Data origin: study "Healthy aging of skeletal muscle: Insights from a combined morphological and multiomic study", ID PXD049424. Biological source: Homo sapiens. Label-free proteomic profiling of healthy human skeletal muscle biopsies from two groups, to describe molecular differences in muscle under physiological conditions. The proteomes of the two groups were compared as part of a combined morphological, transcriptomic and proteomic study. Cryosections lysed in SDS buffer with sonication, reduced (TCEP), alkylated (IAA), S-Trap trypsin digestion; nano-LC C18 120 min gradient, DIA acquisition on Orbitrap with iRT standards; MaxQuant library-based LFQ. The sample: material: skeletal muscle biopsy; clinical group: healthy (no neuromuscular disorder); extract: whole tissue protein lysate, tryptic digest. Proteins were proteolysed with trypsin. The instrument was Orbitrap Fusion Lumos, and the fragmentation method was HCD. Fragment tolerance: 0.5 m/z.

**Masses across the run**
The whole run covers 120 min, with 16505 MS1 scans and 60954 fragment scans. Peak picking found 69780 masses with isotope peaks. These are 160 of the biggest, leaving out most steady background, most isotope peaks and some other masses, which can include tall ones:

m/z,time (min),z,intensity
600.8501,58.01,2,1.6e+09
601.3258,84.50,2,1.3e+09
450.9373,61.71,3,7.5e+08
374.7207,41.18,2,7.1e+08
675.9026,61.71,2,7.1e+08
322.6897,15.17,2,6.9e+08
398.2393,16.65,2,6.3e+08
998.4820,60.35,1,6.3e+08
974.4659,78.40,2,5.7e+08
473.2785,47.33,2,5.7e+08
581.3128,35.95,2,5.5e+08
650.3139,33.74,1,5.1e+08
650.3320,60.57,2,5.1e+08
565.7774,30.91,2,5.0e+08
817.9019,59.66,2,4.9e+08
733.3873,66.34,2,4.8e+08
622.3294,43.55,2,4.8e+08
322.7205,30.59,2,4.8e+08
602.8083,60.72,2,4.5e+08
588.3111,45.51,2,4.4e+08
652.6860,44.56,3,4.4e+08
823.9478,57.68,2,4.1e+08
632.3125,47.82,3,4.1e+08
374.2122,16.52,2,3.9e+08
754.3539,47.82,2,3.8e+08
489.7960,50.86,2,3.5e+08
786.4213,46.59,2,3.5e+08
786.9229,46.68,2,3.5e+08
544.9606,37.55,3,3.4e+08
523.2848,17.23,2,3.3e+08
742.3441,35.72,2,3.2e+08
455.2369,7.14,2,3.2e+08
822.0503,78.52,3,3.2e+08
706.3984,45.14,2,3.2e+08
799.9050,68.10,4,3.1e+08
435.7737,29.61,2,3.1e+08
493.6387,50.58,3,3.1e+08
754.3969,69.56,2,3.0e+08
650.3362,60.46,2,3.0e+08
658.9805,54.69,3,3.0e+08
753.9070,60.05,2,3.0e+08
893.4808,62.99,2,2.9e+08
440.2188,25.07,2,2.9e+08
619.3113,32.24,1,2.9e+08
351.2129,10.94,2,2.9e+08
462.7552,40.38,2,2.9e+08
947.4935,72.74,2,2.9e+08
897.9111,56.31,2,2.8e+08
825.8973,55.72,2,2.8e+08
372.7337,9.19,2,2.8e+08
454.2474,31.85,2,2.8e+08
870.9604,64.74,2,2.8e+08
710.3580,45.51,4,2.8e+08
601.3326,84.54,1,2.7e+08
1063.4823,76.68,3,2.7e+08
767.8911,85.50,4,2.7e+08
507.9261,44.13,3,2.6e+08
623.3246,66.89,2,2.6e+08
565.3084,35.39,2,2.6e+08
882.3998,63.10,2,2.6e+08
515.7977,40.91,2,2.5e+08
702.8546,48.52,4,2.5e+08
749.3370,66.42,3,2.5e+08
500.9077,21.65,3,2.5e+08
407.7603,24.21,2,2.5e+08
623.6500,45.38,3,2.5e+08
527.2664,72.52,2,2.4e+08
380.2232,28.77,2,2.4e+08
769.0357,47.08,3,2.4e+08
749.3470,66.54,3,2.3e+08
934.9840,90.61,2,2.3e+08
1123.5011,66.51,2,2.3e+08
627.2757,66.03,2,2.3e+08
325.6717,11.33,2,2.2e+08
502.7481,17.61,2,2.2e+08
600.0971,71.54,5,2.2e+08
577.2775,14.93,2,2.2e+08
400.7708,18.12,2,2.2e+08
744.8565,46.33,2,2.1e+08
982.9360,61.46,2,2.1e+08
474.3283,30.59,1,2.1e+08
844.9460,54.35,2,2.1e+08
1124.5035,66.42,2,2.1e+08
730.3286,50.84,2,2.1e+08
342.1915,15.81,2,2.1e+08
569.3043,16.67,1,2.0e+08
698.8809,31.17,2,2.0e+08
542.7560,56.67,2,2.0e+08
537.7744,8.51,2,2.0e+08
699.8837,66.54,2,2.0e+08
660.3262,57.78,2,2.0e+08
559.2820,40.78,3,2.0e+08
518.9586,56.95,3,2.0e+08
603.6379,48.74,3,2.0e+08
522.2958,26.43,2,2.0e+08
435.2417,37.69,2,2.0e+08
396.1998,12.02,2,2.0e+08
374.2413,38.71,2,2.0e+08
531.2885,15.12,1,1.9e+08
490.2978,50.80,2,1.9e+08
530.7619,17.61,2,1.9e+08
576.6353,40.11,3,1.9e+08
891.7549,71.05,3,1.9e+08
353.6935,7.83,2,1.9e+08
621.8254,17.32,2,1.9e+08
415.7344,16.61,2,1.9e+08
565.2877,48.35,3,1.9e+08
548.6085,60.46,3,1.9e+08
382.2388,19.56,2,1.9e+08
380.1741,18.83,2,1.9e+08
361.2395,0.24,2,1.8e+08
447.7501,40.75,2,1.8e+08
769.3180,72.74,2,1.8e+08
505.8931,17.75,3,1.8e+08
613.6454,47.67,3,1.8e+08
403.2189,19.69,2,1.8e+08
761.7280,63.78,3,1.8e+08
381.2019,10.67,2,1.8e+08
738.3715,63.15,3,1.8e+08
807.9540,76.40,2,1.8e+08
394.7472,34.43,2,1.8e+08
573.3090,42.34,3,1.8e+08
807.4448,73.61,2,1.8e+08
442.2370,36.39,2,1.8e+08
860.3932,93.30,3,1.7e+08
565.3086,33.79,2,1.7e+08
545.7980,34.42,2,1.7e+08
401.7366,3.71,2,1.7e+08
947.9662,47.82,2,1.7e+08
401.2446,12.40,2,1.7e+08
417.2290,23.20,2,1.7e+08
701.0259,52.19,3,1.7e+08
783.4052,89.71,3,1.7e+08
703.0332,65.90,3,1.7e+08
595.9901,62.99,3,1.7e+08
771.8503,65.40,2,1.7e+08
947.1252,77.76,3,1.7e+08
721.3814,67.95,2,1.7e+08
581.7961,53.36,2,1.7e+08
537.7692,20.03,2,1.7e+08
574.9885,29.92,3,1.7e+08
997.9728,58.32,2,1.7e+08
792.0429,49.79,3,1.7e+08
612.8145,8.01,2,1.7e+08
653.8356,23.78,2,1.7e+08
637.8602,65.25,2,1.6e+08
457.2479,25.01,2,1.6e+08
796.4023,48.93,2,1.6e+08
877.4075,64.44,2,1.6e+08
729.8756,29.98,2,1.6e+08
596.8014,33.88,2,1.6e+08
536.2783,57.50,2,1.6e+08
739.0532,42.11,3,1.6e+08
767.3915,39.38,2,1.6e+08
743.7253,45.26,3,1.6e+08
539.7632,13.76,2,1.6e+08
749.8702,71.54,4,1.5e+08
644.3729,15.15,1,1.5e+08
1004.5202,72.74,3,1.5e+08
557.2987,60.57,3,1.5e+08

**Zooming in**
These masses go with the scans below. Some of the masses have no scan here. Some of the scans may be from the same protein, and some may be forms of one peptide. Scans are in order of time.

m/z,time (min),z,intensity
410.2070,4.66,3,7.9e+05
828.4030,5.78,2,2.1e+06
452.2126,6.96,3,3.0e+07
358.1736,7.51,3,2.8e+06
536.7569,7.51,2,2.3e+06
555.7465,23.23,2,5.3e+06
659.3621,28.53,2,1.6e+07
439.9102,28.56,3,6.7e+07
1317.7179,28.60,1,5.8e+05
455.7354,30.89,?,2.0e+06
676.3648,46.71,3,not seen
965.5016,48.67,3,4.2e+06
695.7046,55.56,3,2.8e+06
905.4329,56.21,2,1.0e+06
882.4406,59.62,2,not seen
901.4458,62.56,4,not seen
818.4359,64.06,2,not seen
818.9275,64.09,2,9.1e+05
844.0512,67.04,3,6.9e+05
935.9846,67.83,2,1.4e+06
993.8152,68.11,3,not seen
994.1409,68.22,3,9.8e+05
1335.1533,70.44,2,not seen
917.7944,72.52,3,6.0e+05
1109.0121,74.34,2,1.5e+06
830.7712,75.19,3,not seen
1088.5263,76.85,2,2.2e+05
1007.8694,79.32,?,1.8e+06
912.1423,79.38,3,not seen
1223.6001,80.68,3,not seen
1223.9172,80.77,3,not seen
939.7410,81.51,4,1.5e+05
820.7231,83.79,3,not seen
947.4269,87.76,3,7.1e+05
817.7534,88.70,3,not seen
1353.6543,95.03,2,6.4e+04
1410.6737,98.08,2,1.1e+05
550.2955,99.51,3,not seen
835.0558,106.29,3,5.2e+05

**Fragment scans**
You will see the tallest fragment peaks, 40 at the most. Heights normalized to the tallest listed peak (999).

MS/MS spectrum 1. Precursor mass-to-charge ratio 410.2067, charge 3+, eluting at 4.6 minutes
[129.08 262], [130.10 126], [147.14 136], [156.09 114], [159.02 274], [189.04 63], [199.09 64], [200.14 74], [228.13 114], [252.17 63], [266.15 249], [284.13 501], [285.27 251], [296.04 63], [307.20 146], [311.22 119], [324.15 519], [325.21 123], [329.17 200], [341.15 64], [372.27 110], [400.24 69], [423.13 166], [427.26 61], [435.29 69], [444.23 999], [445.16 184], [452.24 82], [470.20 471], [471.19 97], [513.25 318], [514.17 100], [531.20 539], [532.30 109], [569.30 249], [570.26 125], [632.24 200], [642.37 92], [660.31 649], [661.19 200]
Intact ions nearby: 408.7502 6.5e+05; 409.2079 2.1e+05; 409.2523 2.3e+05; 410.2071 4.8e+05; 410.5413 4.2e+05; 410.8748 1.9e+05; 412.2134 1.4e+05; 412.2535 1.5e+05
Ions assigned: y1 +K 147.14, y2 +H 284.13, y3 +W 470.20, y4 +V 569.30, b2 +RA 228.13, b3 +T 329.17, b4 +D 444.23, b5 +S 531.20, b6 +E 660.31, y3-H2O 452.24, b3-H2O 311.22, b4-NH3 427.26, b5-H2O 513.25, a2 200.14, a1 or y1-H2O 129.08, b5++ or y2-H2O 266.15, imm(W) 159.02, b4 iso1 445.16, y3 iso1 471.19, b5-H2O iso1 514.17, b5 iso1 532.30, y4 iso1 570.26, b6 iso1 661.19
Shortlist:
  RATDSEVWHK [99%]
Source protein: Titin (TTN, Q8WZ42)

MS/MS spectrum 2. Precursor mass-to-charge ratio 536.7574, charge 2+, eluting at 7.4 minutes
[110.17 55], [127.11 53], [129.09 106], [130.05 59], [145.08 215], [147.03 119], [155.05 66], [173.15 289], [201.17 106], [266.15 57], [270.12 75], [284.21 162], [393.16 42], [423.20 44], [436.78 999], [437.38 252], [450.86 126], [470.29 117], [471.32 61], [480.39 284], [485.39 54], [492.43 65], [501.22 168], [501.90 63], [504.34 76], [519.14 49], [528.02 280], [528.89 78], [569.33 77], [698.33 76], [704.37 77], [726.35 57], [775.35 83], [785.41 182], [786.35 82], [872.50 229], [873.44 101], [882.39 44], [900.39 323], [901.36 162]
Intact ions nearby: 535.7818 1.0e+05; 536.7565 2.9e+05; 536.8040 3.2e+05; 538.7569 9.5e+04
Compared with scan 1, the neutral mass is about 156.10 Da lighter. The peaks in common include that scan's y1, y2, y3 and y4. Shifted by that mass: scan 1's b3 to 173.15 (b2 here), b6 to 504.34 (b5 here).
Ions assigned: y1 +K 147.03, y2 +H 284.21, y3 +W 470.29, y4 +V 569.33, y5 +E 698.33, y6 +S 785.41, y6++ 393.16, y7 +D 900.39, y7++ 450.86, y8++ +T 501.22, b2 +AT 173.15, b5 +DSE 504.34, y1-H2O 129.09, y2-H2O 266.15, y7-H2O 882.39, b2-H2O 155.05, b3-H2O 270.12, a2 145.08, prec-H2O++ 528.02, imm(H) 110.17, y6 iso1 786.35, y7 iso1 901.36
Shortlist:
  ATDSEVWHK [99%]
Source protein: Titin (TTN, Q8WZ42)

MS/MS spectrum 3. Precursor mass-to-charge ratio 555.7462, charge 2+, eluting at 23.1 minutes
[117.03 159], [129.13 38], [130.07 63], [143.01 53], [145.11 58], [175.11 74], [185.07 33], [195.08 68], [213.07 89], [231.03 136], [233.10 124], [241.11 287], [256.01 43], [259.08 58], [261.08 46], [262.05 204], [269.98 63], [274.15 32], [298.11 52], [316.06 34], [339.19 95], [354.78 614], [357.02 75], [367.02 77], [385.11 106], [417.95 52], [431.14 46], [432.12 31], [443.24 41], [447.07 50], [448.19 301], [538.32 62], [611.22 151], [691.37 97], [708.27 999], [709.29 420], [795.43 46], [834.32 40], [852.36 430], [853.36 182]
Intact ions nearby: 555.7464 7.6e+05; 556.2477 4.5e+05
Ions assigned: y1 +R 175.11, y2 +S 262.05, y3 +W 448.19, y4 +Y 611.22, y5 +P 708.27, y5++ 354.78, y6 +S 795.43, y7 +G 852.36, b2 +EE 259.08, b3 +G 316.06, y3-NH3 431.14, y5-NH3 691.37, y7-H2O 834.32, b2-H2O 241.11, b3-H2O 298.11, b4-H2O 385.11, a2 231.03, y5 iso1 709.29, y7 iso1 853.36
Shortlist:
  EEGSPYWSR [99%]
Source protein: Titin (TTN, Q8WZ42)

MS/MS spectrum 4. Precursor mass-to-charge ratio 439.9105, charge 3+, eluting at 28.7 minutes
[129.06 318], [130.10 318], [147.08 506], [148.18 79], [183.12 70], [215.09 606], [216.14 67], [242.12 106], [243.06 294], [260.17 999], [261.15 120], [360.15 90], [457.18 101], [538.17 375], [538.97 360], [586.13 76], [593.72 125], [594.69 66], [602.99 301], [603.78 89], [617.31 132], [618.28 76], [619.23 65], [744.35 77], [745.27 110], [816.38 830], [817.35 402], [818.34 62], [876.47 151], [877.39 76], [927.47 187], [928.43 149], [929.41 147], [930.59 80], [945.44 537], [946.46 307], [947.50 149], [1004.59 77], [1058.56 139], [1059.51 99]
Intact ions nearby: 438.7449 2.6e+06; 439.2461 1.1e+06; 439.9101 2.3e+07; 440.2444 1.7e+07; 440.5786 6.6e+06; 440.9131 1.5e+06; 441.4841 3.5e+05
Ions assigned: y1 +K 147.08, y2 +L 260.17, y7 876.47, y8 +Q 1004.59, y9++ +A 538.17, y10++ +E 602.99, b2 +LE 243.06, b10++ 586.13, y1-H2O 129.06, y1-NH3 130.10, y2-H2O 242.12, y10-H2O++ 593.72, a2 215.09, b9 or y9-NH3 1058.56, y7 iso1 877.39
Shortlist:
  LEAQTRPFDLK [90%]
Source protein: Myosin-7 (MYH7, P12883)

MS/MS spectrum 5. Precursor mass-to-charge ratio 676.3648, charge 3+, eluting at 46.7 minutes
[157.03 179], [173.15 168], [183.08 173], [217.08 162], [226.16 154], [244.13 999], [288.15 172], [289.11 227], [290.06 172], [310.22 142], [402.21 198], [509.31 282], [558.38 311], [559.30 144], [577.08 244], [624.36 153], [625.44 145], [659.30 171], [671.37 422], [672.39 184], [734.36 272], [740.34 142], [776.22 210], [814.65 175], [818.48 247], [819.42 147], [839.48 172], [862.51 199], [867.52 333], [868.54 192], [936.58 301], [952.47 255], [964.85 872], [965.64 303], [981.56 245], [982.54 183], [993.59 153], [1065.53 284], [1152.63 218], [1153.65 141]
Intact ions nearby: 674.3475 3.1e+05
Ions assigned: y2 +PK 244.13, y5 +AQD 558.38, y6 +I 671.37, y8 +PV 867.52, y9 +N 981.56, y14++ 814.65, y17+++ +GGE 624.36, y18++ +G 964.85, b2 +VG 157.03, y2-H2O 226.16, y5 iso1 559.30, y6 iso1 672.39, y8 iso1 868.54, y9 iso1 982.54
Shortlist:
  VGGGEYIELKNPVIAQDPK [90%]
Source protein: Titin (TTN, Q8WZ42)

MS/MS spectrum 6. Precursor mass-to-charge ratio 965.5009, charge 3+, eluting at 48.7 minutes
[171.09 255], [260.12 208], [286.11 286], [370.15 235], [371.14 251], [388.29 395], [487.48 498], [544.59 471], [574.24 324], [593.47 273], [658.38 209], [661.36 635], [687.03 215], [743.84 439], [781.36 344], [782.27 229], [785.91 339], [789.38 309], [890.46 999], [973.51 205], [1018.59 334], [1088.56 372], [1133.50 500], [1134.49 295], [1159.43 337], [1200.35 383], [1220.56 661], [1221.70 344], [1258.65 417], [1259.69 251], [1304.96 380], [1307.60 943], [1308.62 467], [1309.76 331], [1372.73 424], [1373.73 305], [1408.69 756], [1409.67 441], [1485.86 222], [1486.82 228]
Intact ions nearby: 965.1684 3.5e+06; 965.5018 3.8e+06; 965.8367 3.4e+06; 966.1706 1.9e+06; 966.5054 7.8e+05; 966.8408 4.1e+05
Ions assigned: y2 +LK 260.12, y3 +Q 388.29, y4 +V 487.48, y5 +S 574.24, y6 +S 661.36, y7 +Q 789.38, y8 +T 890.46, y9 +Q 1018.59, y10 +D 1133.50, y11 +S 1220.56, y12 +S 1307.60, y13 +T 1408.69, y24++ 1304.96, b2 +VA 171.09, b3 +D 286.11, b7 781.36, b11 1159.43, b12 +V 1258.65, b13 +N 1372.73, b13++ 687.03, b14 +L 1485.86, b14++ 743.84, y3-H2O 370.15, y3-NH3 371.14, y10 iso1 1134.49, y11 iso1 1221.70, b12 iso1 1259.69, y12 iso1 1308.62, b13 iso1 1373.73, y13 iso1 1409.67, b14 iso1 1486.82
Shortlist:
  VADPIERPSPPVNLTSSDQTQSSVQLK via the M+1 peak [80%]
  VADPIERPSPPVN(deam)LTSSDQTQSSVQLK [5%]
Source protein: Titin (TTN, Q8WZ42)

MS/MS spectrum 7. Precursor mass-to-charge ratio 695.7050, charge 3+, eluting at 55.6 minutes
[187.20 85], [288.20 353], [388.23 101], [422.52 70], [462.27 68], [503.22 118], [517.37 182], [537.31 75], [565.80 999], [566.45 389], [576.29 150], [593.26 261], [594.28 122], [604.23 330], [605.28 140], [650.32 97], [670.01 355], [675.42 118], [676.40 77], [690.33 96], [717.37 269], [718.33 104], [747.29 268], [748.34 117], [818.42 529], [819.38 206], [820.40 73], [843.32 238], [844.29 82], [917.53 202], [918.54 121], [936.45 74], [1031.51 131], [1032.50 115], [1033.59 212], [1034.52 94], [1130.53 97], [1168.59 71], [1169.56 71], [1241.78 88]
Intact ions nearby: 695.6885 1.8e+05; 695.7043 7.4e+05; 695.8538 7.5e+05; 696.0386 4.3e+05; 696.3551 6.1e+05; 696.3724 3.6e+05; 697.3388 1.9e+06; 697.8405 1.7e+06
Ions assigned: y3 +VNR 388.23, y4 +D 503.22, y5 +T 604.23, y6 +I 717.37, y7 +T 818.42, y8 +V 917.53, y9 +N 1031.51, y11 +PL 1241.78, y12++ +P 670.01, b5 593.26, b6 +P 690.33, b7 +G 747.29, b8++ +P 422.52, b11 +PLN 1168.59, b9-H2O++ 462.27, b5 iso1 594.28, y5 iso1 605.28, y6 iso1 718.33, b7 iso1 748.34, y7 iso1 819.38, y8 iso1 918.54
Shortlist:
  SKYDVPGPPLNVTITDVNR [99%]
Source protein: Titin (TTN, Q8WZ42)

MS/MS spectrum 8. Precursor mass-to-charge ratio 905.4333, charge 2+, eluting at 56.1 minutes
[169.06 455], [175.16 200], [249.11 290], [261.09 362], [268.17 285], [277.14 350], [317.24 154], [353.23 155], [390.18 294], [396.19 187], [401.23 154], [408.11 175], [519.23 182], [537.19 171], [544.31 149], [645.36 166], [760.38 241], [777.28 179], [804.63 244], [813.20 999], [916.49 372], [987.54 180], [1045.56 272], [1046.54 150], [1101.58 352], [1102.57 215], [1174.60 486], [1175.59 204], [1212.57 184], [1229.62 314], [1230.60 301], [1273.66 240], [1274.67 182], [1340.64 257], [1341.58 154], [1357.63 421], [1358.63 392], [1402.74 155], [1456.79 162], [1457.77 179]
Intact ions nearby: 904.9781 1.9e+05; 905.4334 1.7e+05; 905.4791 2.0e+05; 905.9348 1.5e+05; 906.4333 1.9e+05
Ions assigned: y3 +VAK 317.24, y5 +NI 544.31, y9 916.49, y10 +E 1045.56, y11 +E 1174.60, y12 +V 1273.66, y13 +E 1402.74, b2 +EF 277.14, b3 +M 408.11, b4 +E 537.19, b3-H2O 390.18, b4-H2O 519.23, a2 249.11, y10 iso1 1046.54, y11 iso1 1175.59, y12 iso1 1274.67
Shortlist:
  EFMEVEEGTN(deam)VNIVAK [90%]
Source protein: Titin (TTN, Q8WZ42)

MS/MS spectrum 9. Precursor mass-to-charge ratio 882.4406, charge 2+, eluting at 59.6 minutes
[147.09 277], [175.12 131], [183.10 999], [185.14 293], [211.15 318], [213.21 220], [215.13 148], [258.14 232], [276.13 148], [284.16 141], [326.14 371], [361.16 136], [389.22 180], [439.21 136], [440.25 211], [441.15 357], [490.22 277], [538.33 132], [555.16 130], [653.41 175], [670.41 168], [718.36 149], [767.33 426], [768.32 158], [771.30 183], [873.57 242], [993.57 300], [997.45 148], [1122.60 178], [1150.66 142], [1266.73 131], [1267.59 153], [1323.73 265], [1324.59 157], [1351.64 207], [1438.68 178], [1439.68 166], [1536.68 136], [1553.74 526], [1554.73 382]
Ions assigned: y1 +K 147.09, y2 +E 276.13, y3 +L 389.22, y4 +T 490.22, y5 +Y 653.41, y6 +N 767.33, y8 +II 993.57, y9 +E 1122.60, y11 +GS 1266.73, y12 +G 1323.73, y13 +D 1438.68, y14 +D 1553.74, b2 +PL 211.15, b3 +D 326.14, b4 +D 441.15, b6 +GG 555.16, b8 +SE 771.30, b10 +II 997.45, y2-H2O 258.14, y14-NH3 1536.68, a2 183.10, prec-H2O++ 873.57, y6 iso1 768.32, y12 iso1 1324.59, y13 iso1 1439.68, y14 iso1 1554.73
Shortlist:
  PLDDGGSEIINYTLEK [99%]
Source protein: Titin (TTN, Q8WZ42)

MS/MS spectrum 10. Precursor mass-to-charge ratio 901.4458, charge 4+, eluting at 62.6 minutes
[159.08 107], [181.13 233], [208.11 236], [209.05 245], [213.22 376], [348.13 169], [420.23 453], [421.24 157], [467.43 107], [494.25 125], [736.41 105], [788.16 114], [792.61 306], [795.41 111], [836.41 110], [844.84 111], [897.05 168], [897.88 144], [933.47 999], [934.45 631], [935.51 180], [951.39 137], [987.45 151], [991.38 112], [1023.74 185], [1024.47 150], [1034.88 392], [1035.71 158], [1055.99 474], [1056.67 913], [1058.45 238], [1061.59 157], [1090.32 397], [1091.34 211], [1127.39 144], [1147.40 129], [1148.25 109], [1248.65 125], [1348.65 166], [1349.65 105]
Ions assigned: y4 348.13, y8 836.41, y9 +P 933.47, y9++ 467.43, y10 +K 1061.59, y12 +TW 1348.65, y20++ 1090.32, y28+++ 1023.74, y29+++ +P 1055.99, b2-H2O 208.11, b2-NH3 209.05, b4-H2O 420.23, y27+++ or y18++ 991.38, prec-H2O++++ 897.05, imm(W) 159.08, b4-H2O iso1 421.24, y9 iso1 934.45, y12 iso1 1349.65
Shortlist:
  QPPDPPVDVEVHNPTAEAM(ox)TITWKPPLYDGGSK [90%]
Source protein: Titin (TTN, Q8WZ42)

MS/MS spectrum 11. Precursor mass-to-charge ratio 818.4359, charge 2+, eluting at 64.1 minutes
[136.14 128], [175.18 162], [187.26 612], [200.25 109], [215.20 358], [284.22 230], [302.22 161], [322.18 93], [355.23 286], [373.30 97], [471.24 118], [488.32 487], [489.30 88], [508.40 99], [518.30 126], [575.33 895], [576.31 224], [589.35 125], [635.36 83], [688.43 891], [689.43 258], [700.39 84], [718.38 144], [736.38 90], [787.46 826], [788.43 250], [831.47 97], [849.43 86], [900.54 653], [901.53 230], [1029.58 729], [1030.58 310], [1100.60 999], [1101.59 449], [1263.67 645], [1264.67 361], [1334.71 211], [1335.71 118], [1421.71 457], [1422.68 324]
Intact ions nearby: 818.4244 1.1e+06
Ions assigned: y1 +R 175.18, y4 +PSE 488.32, y5 +S 575.33, y6 +I 688.43, y7 +V 787.46, y8 +L 900.54, y9 +E 1029.58, y10 +A 1100.60, y11 +Y 1263.67, y12 +A 1334.71, y13 +S 1421.71, b2 +TL 215.20, b3 +S 302.22, b4 +A 373.30, b7 +YAE 736.38, b8 +L 849.43, y4-NH3 471.24, b3-H2O 284.22, b4-H2O 355.23, b5-H2O 518.30, b6-H2O 589.35, b7-H2O 718.38, b8-H2O 831.47, a2 187.26, a5 508.40, imm(Y) 136.14, y4 iso1 489.30, y5 iso1 576.31, y6 iso1 689.43, y7 iso1 788.43, y8 iso1 901.53, y9 iso1 1030.58, y10 iso1 1101.59, y11 iso1 1264.67, y12 iso1 1335.71, y13 iso1 1422.68
Shortlist:
  TLSAYAELVISPSER [99%]
Source protein: Titin (TTN, Q8WZ42)

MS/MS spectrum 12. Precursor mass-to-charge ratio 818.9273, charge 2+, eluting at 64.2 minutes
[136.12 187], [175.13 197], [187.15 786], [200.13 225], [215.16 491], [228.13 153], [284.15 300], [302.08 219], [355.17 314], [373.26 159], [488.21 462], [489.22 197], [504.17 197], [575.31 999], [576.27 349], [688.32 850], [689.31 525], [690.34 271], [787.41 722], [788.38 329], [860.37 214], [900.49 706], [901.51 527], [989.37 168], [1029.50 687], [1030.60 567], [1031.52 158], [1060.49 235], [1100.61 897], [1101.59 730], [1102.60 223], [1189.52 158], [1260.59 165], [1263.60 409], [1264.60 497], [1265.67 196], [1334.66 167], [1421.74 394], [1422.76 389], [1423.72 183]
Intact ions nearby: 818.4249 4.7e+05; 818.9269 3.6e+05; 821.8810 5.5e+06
Ions assigned: y1 +R 175.13, y4 +PSE 488.21, y5 +S 575.31, y6 +I 688.32, y7 +V 787.41, y8 +L 900.49, y9 +E 1029.50, y10 +A 1100.61, y11 +Y 1263.60, y12 +A 1334.66, y13 +S 1421.74, b2 +TL 215.16, b3 +S 302.08, b4 +A 373.26, b3-H2O 284.15, b4-H2O 355.17, a2 187.15, imm(Y) 136.12, y4 iso1 489.22, y5 iso1 576.27, y7 iso1 788.38, y9 iso1 1030.60, y10 iso1 1101.59, y13 iso1 1422.76
Shortlist:
  TLSAYAELVISPSER via the M+1 peak [85%]
Source protein: Titin (TTN, Q8WZ42)

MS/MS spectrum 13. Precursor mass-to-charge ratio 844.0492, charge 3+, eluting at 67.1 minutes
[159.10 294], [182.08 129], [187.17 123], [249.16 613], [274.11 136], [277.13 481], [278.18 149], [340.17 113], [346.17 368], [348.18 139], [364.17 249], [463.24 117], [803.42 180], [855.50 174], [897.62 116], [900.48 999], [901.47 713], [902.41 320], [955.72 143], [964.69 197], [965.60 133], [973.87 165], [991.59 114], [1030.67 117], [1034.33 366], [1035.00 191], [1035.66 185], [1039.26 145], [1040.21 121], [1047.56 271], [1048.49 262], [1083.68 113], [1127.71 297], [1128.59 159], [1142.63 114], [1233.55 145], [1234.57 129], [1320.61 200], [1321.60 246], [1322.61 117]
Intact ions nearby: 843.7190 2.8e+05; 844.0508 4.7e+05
Ions assigned: y4 348.18, y8 803.42, y9 +P 900.48, y10 +F 1047.56, y11 +W 1233.55, y12 +S 1320.61, y17++ 955.72, y21++ 1127.71, b2 +FE 277.13, b3 +S 364.17, y3-NH3 274.11, b3-H2O 346.17, b15-H2O++ 855.50, a2 249.16, y5 or b4 463.24, y19++ or b18++ 1034.33, imm(W) 159.10, y9 iso1 901.47, y11 iso1 1234.57
Shortlist:
  FESVSADQ(deam)MTLSWFPPKDDGGSK [80%]
Source protein: Titin (TTN, Q8WZ42), if the peptide is right

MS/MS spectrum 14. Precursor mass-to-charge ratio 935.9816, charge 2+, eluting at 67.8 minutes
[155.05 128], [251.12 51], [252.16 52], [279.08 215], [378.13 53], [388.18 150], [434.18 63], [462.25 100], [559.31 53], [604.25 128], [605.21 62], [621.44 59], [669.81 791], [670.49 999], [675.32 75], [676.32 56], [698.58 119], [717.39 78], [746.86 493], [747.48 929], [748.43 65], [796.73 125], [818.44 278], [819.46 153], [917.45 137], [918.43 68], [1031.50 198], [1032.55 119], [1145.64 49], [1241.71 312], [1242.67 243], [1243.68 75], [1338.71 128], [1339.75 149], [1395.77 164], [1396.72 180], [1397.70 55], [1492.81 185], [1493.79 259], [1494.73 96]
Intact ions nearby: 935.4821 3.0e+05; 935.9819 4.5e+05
Against scan 7, this peptide measures about 214.14 Da lighter. The peaks in common include scan 7's y3, y5, y6, y7, y8 and y12++.
Ions assigned: y3 +VNR 388.18, y5 +TD 604.25, y6 +I 717.39, y7 +T 818.44, y8 +V 917.45, y9 +N(deam) 1032.55, y10 +L 1145.64, y11 +P 1242.67, y12 +P 1339.75, y12++ 670.49, y13 +G 1396.72, y14 +P 1493.79, y14++ 747.48, y15++ +V 796.73, b2 +YD 279.08, b3 +V 378.13, a2 251.12, y5 iso1 605.21, y7 iso1 819.46, y8 iso1 918.43, y11 iso1 1243.68, y13 iso1 1397.70, y14 iso1 1494.73
Shortlist:
  YDVPGPPLN(deam)VTITDVNR [85%]
Source protein: Titin (TTN, Q8WZ42)

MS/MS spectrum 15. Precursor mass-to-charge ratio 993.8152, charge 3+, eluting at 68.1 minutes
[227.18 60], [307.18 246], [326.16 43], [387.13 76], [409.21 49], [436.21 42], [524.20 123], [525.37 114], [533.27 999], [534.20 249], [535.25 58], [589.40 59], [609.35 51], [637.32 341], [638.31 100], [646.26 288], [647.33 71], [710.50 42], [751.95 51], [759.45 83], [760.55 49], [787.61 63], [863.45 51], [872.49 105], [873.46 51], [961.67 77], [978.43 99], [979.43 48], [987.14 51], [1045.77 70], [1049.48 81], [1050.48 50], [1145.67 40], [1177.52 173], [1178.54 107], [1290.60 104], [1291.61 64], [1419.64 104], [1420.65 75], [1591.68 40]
Ions assigned: y2 +C(cam)K 307.18, y3 +E 436.21, y4 +P 533.27, y5 +I 646.26, y6 +I 759.45, y7 +I 872.49, y10 +SSV 1145.67, b4 409.21, b5 +D 524.20, b6 +I 637.32, b8 +PE 863.45, b9 +D 978.43, b10 +A 1049.48, b11 +Q 1177.52, b11++ 589.40, b12 +L 1290.60, b13 +E 1419.64, b13++ 710.50, b15 +TA 1591.68, b18++ +ENS 961.67, b14-H2O++ 751.95, b15-H2O++ 787.61, a6 609.35, y4 iso1 534.20, b6 iso1 638.31, y5 iso1 647.33, y6 iso1 760.55, y7 iso1 873.46, b9 iso1 979.43, b10 iso1 1050.48, b11 iso1 1178.54, b12 iso1 1291.61, b13 iso1 1420.65
Shortlist:
  DGVHDIPEDAQLETAENSSVIIIPEC(cam)K [99%]
Source protein: Titin (TTN, Q8WZ42)

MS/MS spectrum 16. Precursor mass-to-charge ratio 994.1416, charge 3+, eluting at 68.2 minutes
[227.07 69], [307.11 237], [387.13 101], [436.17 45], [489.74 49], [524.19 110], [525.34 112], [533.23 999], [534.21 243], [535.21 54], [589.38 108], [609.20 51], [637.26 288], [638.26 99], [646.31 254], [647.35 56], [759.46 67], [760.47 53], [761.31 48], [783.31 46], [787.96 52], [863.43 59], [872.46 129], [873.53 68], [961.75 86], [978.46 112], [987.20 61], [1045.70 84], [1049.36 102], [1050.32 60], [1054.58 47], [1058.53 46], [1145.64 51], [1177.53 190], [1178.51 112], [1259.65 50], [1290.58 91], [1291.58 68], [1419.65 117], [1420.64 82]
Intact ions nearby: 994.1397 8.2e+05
Ions assigned: y2 +C(cam)K 307.11, y3 +E 436.17, y4 +P 533.23, y5 +I 646.31, y6 +I 759.46, y7 +I 872.46, y9 +SV 1058.53, y10 +S 1145.64, y11 +N 1259.65, b5 524.19, b6 +I 637.26, b8 +PE 863.43, b9 +D 978.46, b9++ 489.74, b10 +A 1049.36, b10++ 525.34, b11 +Q 1177.53, b11++ 589.38, b12 +L 1290.58, b13 +E 1419.65, b18++ 961.75, b20++ +SV 1054.58, b20-H2O++ 1045.70, a6 609.20, y4 iso1 534.21, b6 iso1 638.26, y5 iso1 647.35, y7 iso1 873.53, b10 iso1 1050.32, b11 iso1 1178.51, b12 iso1 1291.58, b13 iso1 1420.64
Shortlist:
  DGVHDIPEDAQLETAENSSVIIIPEC(cam)K via the M+1 peak [45%]
  DGVHDIPEDAQ(deam)LETAENSSVIIIPEC(cam)K [20%]
  DGVHDIPEDAQLETAEN(deam)SSVIIIPEC(cam)K [15%]
Source protein: Titin (TTN, Q8WZ42), if the peptide is right

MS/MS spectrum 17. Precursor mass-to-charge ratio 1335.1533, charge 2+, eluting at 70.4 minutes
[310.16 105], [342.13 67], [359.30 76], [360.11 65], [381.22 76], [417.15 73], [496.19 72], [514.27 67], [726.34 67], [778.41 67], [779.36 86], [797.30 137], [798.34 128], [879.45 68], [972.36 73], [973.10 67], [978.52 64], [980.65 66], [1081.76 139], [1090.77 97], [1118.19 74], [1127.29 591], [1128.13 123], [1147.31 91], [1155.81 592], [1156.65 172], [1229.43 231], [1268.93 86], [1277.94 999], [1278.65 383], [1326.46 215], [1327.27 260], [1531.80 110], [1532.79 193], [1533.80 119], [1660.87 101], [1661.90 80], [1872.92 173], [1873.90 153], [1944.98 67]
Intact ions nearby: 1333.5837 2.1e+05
Ions assigned: nothing assigned
Shortlist: unknown

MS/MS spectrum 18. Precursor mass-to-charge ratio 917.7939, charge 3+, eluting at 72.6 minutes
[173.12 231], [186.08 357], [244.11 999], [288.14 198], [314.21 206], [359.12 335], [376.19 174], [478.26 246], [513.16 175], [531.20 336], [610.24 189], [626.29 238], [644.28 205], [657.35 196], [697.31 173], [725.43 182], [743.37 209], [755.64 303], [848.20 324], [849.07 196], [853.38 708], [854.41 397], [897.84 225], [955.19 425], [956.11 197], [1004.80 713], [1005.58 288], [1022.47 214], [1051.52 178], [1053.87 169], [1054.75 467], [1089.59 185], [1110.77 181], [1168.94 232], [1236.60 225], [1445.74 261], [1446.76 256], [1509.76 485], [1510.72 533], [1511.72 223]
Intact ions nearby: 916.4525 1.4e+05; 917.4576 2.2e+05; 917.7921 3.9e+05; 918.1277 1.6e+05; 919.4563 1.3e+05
Ions assigned: y2 +PK 244.11, y4 +AY 478.26, y7 +PYD 853.38, y9 +VV 1051.52, y13 1509.76, y13++ 755.64, y15++ +GK 848.20, y16++ +V 897.84, y17++ +D 955.19, y18++ +V 1004.80, y19++ +V 1053.87, y20++ +L 1110.77, b2 +TA 173.12, b3 +D 288.14, b5 +QD 531.20, b6 +L 644.28, b7 +V 743.37, b5-H2O 513.16, b6-H2O 626.29, b7-H2O 725.43, y7 iso1 854.41, y13 iso1 1510.72
Shortlist:
  TADQDLVVDVGKPLTM(ox)VVPYDAYPK via the M+1 peak [50%]
Source protein: Titin (TTN, Q8WZ42), if the peptide is right

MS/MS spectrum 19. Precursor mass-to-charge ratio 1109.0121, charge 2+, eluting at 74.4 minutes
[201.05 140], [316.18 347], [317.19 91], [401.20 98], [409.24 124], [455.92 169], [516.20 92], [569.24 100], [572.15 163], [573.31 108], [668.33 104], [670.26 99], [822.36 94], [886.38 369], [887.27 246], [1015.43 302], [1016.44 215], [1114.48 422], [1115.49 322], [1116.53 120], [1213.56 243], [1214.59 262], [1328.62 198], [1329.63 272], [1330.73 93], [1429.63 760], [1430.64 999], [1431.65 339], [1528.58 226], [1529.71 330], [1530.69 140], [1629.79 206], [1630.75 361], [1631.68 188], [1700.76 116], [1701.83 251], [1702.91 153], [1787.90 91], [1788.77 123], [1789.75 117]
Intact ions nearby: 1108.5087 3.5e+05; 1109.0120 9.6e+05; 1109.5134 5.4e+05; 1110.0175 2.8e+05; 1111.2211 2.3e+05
Ions assigned: y3 +SFR 409.24, y4 +Y 572.15, y8 1016.44, y10 +VV 1214.59, y11 +D 1329.63, y12 +T 1430.64, y13 +V 1529.71, y14 +T 1630.75, y15 +A 1701.83, y16 +S 1788.77, b2 +AE 201.05, b3 +D 316.18, b5 +LS 516.20, b6-H2O 569.24, b7-H2O 670.26, a4 401.20, y12 iso1 1431.65, y13 iso1 1530.69, y14 iso1 1631.68, y15 iso1 1702.91, y16 iso1 1789.75
Shortlist:
  AEDLSATVTDVVEGQ(deam)EYSFR [50%]
  AEDLSATVTDVVEGQEYSFR via the M+1 peak [25%]
The extra dalton could be deamidation or an isotope peak.
Source protein: Titin (TTN, Q8WZ42), if the peptide is right

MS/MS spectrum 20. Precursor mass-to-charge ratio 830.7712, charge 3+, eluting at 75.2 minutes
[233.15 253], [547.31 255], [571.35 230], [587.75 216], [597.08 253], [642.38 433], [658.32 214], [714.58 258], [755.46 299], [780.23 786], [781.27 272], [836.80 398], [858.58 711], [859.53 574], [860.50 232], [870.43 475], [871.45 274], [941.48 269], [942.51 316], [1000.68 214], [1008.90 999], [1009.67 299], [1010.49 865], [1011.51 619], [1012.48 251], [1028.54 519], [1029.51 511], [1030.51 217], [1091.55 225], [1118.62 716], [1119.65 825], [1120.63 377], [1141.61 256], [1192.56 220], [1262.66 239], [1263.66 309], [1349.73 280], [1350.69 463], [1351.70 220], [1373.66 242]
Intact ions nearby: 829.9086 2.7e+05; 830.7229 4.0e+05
Ions assigned: y4 547.31, y7 +PTI 858.58, y9 +PY 1118.62, y11 +GS 1262.66, y12 +S 1349.73, b6 642.38, b7 +L 755.46, b8 +D 870.43, b9 +A 941.48, b10 +S 1028.54, b11 +I 1141.61, b10-H2O 1010.49, b5 or b11++ 571.35, b8 iso1 871.45, b10-H2O iso1 1011.51
Shortlist:
  RGDEIALDASISGSPYPTITWIK [99%]
Source protein: Titin (TTN, Q8WZ42)

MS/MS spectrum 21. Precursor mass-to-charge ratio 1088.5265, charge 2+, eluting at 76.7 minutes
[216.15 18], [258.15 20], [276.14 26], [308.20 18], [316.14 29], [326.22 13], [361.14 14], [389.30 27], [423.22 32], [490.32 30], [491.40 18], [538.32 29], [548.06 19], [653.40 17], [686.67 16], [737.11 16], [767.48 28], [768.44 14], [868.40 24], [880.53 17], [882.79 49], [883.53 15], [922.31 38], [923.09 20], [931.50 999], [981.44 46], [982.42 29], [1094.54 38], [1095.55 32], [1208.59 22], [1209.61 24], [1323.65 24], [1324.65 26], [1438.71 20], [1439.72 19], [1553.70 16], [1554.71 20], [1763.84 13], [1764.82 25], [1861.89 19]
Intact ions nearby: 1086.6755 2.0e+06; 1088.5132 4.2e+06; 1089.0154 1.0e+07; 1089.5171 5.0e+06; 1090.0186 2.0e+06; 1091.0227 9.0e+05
Compared with scan 9, this peptide measures about 412.17 Da heavier. Shared peaks include scan 9's y2, y3, y4, y5, y6, y12 and y13.
Ions assigned: y2 +EK 276.14, y3 +L 389.30, y4 +T 490.32, y5 +Y 653.40, y6 +N 767.48, y7 +I 880.53, y10 +SEI 1209.61, y12 +GG 1323.65, y13 +D 1438.71, y16++ +PLD 882.79, b2 +WE 316.14, y2-H2O 258.15, y6 iso1 768.44, y13 iso1 1439.72
Shortlist:
  WEPPLDDGGSEIINYTLEK [99%]
Source protein: Titin (TTN, Q8WZ42)

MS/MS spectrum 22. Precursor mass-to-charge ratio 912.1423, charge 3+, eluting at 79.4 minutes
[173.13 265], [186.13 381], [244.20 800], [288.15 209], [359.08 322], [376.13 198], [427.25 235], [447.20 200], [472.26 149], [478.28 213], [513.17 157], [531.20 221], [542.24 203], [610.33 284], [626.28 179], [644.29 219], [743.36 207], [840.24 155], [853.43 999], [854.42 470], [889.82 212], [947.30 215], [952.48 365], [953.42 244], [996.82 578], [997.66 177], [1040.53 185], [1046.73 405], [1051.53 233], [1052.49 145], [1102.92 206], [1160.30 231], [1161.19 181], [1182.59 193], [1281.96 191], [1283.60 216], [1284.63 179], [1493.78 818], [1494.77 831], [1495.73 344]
Ions assigned: y2 +PK 244.20, y4 +AY 478.28, y7 +PYD 853.43, y7++ 427.25, y8 +V 952.48, y9 +V 1051.53, y10 +M 1182.59, y11 +T 1283.60, y13 +PL 1493.78, y15++ +GK 840.24, y16++ +V 889.82, y17++ +D 947.30, y18++ +V 996.82, y20++ +LV 1102.92, y21++ +D 1160.30, y23++ +DQ 1281.96, b2 +TA 173.13, b3 +D 288.15, b5 +QD 531.20, b6 +L 644.29, b7 +V 743.36, b5-H2O 513.17, b6-H2O 626.28, y7 iso1 854.42, y8 iso1 953.42, y9 iso1 1052.49, y11 iso1 1284.63, y13 iso1 1494.77
Shortlist:
  TADQDLVVDVGKPLTMVVPYDAYPK [99%]
Source protein: Titin (TTN, Q8WZ42)

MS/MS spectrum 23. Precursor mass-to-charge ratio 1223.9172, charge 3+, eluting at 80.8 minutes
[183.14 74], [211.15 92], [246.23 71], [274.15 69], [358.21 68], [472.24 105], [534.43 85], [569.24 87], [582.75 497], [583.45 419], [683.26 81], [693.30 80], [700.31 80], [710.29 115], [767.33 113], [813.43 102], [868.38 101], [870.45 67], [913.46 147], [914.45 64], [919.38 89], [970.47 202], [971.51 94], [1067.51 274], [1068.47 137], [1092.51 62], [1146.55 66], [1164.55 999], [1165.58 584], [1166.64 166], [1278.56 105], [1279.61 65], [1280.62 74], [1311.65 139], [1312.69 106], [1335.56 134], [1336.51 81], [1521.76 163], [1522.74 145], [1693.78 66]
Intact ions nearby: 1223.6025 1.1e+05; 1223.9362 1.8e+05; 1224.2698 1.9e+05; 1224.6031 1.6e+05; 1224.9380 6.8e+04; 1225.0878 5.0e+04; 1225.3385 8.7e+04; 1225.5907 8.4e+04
Ions assigned: y2 +VK 246.23, y4 +PE 472.24, y8 913.46, y9 +G 970.47, y10 +P 1067.51, y10++ 534.43, y11 +P 1164.55, y11++ 582.75, y12 +F 1311.65, y14 +PI 1521.76, y16 +GD 1693.78, b3 +AMA 274.15, b8 700.31, b9 +I 813.43, b10 +G 870.45, b14 1280.62, y3-NH3 358.21, b8-NH3 683.26, y8 iso1 914.45, y9 iso1 971.51, y10 iso1 1068.47, y11 iso1 1165.58, y12 iso1 1312.69, y14 iso1 1522.74
Shortlist:
  AMAINAAGIGPPSEPSDPEVAGDPIFPPGPPSC(cam)PEVK via the M+1 peak [50%]
Source protein: Titin (TTN, Q8WZ42), if the peptide is right

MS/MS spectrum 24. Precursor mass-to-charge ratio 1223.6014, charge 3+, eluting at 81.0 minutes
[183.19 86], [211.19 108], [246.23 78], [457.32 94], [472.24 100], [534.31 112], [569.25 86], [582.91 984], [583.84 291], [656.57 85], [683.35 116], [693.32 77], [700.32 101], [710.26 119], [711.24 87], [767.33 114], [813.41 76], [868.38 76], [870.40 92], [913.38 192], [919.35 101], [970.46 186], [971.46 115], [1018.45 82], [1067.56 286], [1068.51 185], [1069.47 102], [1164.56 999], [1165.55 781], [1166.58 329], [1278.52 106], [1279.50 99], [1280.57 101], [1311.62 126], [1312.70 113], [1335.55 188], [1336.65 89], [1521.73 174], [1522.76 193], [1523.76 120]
Ions assigned: y2 +VK 246.23, y4 +PE 472.24, y8 913.38, y8++ 457.32, y9 +G 970.46, y10 +P 1067.56, y10++ 534.31, y11 +P 1164.56, y11++ 582.91, y12 +F 1311.62, y12++ 656.57, y14 +PI 1521.73, b8 700.32, b9 +I 813.41, b10 +G 870.40, b14 1280.57, b8-NH3 683.35, y9 iso1 971.46, y10 iso1 1068.51, y11 iso1 1165.55, y12 iso1 1312.70, y14 iso1 1522.76
Shortlist:
  AMAINAAGIGPPSEPSDPEVAGDPIFPPGPPSC(cam)PEVK [90%]
Source protein: Titin (TTN, Q8WZ42)

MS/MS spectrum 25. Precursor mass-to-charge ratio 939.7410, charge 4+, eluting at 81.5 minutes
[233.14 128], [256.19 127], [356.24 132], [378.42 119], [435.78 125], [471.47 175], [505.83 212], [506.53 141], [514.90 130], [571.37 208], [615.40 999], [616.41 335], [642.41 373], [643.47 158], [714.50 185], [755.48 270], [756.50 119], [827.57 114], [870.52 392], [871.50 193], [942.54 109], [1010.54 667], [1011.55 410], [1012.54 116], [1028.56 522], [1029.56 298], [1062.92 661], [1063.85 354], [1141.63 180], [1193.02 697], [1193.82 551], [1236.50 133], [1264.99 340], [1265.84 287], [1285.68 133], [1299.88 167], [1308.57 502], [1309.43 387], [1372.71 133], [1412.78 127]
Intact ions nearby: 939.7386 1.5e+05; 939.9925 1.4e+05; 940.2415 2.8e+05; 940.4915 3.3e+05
Compared with scan 20, this peptide measures about 1265.64 Da heavier. The peaks in common include that scan's b6, b7, b8, b10 and b11.
Ions assigned: y5 615.40, y6 +V 714.50, y7 +I 827.57, y12 1412.78, y20++ 1193.02, y21++ +S 1236.50, y22++ +G 1264.99, y23++ +S 1308.57, b5 571.37, b6 +A 642.41, b7 +L 755.48, b7++ 378.42, b8 +D 870.52, b8++ 435.78, b9++ +A 471.47, b10 +S 1028.56, b10++ 514.90, b11 +I 1141.63, b13 +SG 1285.68, b14 +S 1372.71, b10-H2O 1010.54, y18++ or y29+++ 1062.92, y5 iso1 616.41, b7 iso1 756.50, b8 iso1 871.50, b10-H2O iso1 1011.55, b10 iso1 1029.56
Shortlist:
  RGDEIALDASISGSPYPTITWIKDENVIVPEEIK [90%]
Source protein: Titin (TTN, Q8WZ42)

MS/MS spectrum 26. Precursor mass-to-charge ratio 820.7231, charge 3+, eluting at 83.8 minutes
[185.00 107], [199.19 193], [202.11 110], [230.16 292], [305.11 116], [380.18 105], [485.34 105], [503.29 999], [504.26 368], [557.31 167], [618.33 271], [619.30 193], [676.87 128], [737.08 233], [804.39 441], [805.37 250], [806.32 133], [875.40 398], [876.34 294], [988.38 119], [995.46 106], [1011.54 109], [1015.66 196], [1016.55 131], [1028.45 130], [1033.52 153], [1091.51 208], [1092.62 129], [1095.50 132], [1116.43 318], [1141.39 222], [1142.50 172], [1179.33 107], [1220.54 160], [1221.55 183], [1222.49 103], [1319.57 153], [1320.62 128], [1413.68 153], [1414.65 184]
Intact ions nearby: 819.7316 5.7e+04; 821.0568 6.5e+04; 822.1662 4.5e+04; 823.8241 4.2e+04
Ions assigned: y3 +GTK 305.11, y5 +PT 503.29, y6 +D 618.33, y7 +W 804.39, y8 +A 875.40, y9 +L 988.38, y10 +C 1091.51, y11 +E 1220.54, y12 +V 1319.57, y18++ 1015.66, y21++ +GGS 1116.43, b10 1028.45, b11 +I 1141.39, b14++ +VEC 737.08, y5-H2O 485.34, y13-H2O 1414.65, a2 202.11, b2 or y2-H2O 230.16, y5 iso1 504.26, y7 iso1 805.37, y10 iso1 1092.62, b11 iso1 1142.50, y12 iso1 1320.62
Shortlist:
  NDGGSPVTHYIVECLAWDPTGTK [99%]
Source protein: Titin (TTN, Q8WZ42)

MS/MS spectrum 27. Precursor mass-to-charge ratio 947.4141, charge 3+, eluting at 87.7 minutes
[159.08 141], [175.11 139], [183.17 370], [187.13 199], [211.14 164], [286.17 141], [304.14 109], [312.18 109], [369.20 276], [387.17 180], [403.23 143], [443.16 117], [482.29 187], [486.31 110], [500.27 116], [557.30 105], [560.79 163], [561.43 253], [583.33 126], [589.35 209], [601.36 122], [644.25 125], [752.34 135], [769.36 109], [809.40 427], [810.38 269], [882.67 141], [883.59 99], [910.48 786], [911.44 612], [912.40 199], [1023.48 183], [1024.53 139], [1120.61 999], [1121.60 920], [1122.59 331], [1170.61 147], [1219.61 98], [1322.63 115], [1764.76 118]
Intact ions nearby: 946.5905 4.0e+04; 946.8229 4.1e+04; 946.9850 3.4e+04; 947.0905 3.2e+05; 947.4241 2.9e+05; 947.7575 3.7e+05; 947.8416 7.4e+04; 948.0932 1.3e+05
Ions assigned: nothing assigned
Shortlist: none found

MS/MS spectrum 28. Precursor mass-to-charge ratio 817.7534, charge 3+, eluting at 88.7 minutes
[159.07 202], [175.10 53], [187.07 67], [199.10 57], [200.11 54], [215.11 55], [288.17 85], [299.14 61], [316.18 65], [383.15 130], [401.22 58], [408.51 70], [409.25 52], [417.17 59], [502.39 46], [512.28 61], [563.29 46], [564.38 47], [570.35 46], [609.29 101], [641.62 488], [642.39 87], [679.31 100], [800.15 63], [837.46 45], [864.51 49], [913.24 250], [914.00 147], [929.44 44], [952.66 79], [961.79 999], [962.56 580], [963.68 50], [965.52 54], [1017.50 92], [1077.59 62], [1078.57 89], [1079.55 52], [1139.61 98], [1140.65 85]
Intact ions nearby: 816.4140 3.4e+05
Ions assigned: y1 +R 175.10, y3 +LE 417.17, y5 +YV 679.31, y7 +LH 929.44, y9 +PI 1139.61, y9++ 570.35, y14++ 800.15, y15++ +E 864.51, y16++ +P 913.24, y17++ +P 961.79, y17+++ 641.62, b2 +LT 215.11, b3 +W 401.22, b3-H2O 383.15, b4-H2O 512.28, a2 187.07, b5-H2O or y16+++ 609.29, imm(W) 159.07, y9 iso1 1140.65
Shortlist:
  LTWEPPEFD(-h2o)GGTPILHYVLER [45%]
  LTWEPPEFDGGT(-h2o)PILHYVLER [30%]
  LTWEPPE(-h2o)FDGGTPILHYVLER [10%]
These differ only in where the modification sits.
Source protein: Titin (TTN, Q8WZ42)

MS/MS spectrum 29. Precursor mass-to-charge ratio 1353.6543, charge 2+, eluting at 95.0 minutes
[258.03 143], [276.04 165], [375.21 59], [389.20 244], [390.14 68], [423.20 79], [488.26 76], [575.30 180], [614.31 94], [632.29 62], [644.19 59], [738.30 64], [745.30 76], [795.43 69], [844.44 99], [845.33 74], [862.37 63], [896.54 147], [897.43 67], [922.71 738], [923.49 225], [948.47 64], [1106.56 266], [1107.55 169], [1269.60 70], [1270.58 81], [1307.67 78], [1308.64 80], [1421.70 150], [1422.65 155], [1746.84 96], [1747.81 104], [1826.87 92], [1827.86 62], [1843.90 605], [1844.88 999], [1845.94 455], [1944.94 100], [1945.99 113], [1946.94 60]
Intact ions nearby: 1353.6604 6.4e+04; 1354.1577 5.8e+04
Ions assigned: y5 738.30, y6 +G 795.43, y7 +T 896.54, y9 +PI 1106.56, y12 +GGS 1307.67, y13 +N(deam) 1422.65, y16 +PLD 1747.81, y17 +P 1844.88, y17++ 922.71, b5 488.26, b8 +SWT 862.37, y17-H2O 1826.87, b3-H2O 258.03, b8-H2O 844.44, b3 or y2 276.04, b4 or y3 389.20, b6 or y4 575.30, y7 iso1 897.43, y9 iso1 1107.55, y12 iso1 1308.64, y17 iso1 1845.94
Shortlist:
  GSMLVSWTPPLDN(deam)GGSPITGYWLEK [80%]
Source protein: Titin (TTN, Q8WZ42), if the peptide is right

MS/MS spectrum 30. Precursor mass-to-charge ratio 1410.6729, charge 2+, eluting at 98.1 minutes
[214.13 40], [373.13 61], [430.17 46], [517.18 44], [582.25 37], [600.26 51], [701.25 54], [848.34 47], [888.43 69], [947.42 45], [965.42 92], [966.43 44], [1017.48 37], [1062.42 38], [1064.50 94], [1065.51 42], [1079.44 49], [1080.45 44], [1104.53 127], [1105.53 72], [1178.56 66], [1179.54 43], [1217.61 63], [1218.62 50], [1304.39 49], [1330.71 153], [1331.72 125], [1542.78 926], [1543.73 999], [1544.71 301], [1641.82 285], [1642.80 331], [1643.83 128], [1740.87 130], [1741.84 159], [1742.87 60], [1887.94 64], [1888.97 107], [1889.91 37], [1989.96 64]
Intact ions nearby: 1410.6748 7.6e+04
Ions assigned: y6 888.43, y7 +E 1017.48, y8 +S 1104.53, y9 +L 1217.61, y10 +L 1330.71, y12 +PD 1542.78, y13 +V 1641.82, y14 +V 1740.87, y15 +F 1887.94, b2 +VN 214.13, b10 1079.44, b11 +V 1178.56, b10-NH3 1062.42, y8 iso1 1105.53, b11 iso1 1179.54, y9 iso1 1218.62, y10 iso1 1331.72, y12 iso1 1543.73, y13 iso1 1642.80, y14 iso1 1741.84
Shortlist:
  VNPDC(cam)GSTTFVVPDLLSEQQYFFR via the M+1 peak [90%]
Source protein: Titin (TTN, Q8WZ42)

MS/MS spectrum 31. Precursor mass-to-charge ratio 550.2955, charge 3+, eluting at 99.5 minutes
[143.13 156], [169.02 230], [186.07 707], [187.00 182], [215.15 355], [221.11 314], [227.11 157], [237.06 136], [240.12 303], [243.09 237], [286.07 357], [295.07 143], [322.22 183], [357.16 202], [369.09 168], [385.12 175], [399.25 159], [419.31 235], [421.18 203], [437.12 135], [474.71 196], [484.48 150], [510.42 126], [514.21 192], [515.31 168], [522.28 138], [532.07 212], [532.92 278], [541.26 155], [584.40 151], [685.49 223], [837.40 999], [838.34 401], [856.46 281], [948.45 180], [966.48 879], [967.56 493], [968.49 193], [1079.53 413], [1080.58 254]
Ions assigned: nothing assigned
Shortlist: not identified

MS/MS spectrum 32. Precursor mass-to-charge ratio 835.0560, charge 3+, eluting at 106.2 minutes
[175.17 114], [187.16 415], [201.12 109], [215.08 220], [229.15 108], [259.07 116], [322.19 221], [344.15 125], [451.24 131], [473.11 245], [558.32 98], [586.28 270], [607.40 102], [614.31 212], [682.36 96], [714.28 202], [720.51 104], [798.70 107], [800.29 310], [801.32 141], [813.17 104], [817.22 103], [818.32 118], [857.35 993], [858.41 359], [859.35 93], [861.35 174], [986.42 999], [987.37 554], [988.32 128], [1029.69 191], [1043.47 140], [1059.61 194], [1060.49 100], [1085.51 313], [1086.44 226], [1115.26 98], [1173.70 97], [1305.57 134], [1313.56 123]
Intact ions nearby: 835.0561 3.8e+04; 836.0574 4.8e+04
Ions assigned: y1 +R 175.17, y2 +F 322.19, y3 +E 451.24, y4 +Y 614.31, y6 +GE 800.29, y7 +G 857.35, y8 +E 986.42, y9 +V 1085.51, y11 +DL 1313.56, b2 +DV 215.08, b3 +E 344.15, b4 +E 473.11, b5 +L 586.28, b6 +Q 714.28, b7 +F 861.35, b11 1305.57, b9-H2O 1043.47, a2 187.16, y6 iso1 801.32, y7 iso1 858.41, y8 iso1 987.37, y9 iso1 1086.44
Shortlist:
  DVEELQFTVEDLVEGGEYEFR [99%]
Source protein: Titin (TTN, Q8WZ42)

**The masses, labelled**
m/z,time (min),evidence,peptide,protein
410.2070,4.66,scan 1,RATDSEVWHK,TTN
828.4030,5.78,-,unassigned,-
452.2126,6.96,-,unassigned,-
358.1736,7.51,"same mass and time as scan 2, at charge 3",ATDSEVWHK,TTN
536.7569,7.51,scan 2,ATDSEVWHK,TTN
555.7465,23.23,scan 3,EEGSPYWSR,TTN
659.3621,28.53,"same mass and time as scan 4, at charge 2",LEAQTRPFDLK,MYH7
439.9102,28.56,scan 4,LEAQTRPFDLK,MYH7
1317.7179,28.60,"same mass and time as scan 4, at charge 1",LEAQTRPFDLK,MYH7
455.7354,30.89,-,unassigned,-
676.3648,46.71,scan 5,VGGGEYIELKNPVIAQDPK,TTN
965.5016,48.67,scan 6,VADPIERPSPPVNLTSSDQTQSSVQLK via the M+1 peak (modification uncertain),TTN
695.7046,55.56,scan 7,SKYDVPGPPLNVTITDVNR,TTN
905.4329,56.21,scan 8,EFMEVEEGTN(deam)VNIVAK,TTN
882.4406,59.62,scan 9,PLDDGGSEIINYTLEK,TTN
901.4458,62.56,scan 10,QPPDPPVDVEVHNPTAEAM(ox)TITWKPPLYDGGSK,TTN
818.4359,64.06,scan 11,TLSAYAELVISPSER,TTN
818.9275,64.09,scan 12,TLSAYAELVISPSER via the M+1 peak,TTN
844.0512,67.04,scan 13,FESVSADQ(deam)MTLSWFPPKDDGGSK (uncertain),"TTN, if the peptide is right"
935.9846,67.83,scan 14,YDVPGPPLN(deam)VTITDVNR,TTN
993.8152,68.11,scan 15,DGVHDIPEDAQLETAENSSVIIIPEC(cam)K,TTN
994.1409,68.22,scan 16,DGVHDIPEDAQLETAENSSVIIIPEC(cam)K via the M+1 peak (only a guess),"TTN, if the peptide is right"
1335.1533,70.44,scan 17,unassigned,-
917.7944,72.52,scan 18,TADQDLVVDVGKPLTM(ox)VVPYDAYPK via the M+1 peak (uncertain),"TTN, if the peptide is right"
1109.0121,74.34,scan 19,AEDLSATVTDVVEGQ(deam)EYSFR (uncertain),"TTN, if the peptide is right"
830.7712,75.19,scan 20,RGDEIALDASISGSPYPTITWIK,TTN
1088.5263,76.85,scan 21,WEPPLDDGGSEIINYTLEK,TTN
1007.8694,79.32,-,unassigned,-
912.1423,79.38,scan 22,TADQDLVVDVGKPLTMVVPYDAYPK,TTN
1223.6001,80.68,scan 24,AMAINAAGIGPPSEPSDPEVAGDPIFPPGPPSC(cam)PEVK,TTN
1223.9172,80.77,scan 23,AMAINAAGIGPPSEPSDPEVAGDPIFPPGPPSC(cam)PEVK via the M+1 peak (only a guess),"TTN, if the peptide is right"
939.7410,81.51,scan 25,RGDEIALDASISGSPYPTITWIKDENVIVPEEIK,TTN
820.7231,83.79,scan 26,NDGGSPVTHYIVECLAWDPTGTK,TTN
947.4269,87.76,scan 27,unassigned,-
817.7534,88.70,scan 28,LTWEPPEFD(-h2o)GGTPILHYVLER (site uncertain),TTN
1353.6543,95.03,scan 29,GSMLVSWTPPLDN(deam)GGSPITGYWLEK (uncertain),"TTN, if the peptide is right"
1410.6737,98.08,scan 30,VNPDC(cam)GSTTFVVPDLLSEQQYFFR via the M+1 peak,TTN
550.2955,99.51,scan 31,unassigned,-
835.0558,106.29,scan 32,DVEELQFTVEDLVEGGEYEFR,TTN

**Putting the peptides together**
- Scans 1, 2, 3, 5, 6, 7, 8, 9, 10, 11, 12, 14, 15, 20, 21, 22, 24, 25, 26, 28, 30 and 32: 21 peptides of Titin (TTN, Q8WZ42). These scans cover residues 13931-13955, 14113-14131, 14212-14238, 14372-14386, 14750-14759, 15425-15445, 15486-15537, 15620-15653, 15749-15767, 16566-16574, 16605-16641, 16783-16809, 16888-16911, 16964-16986, 16997-17017 and 17051-17066 of its 34350 residues. Scans 13, 16, 18, 19, 23 and 29 may belong here too.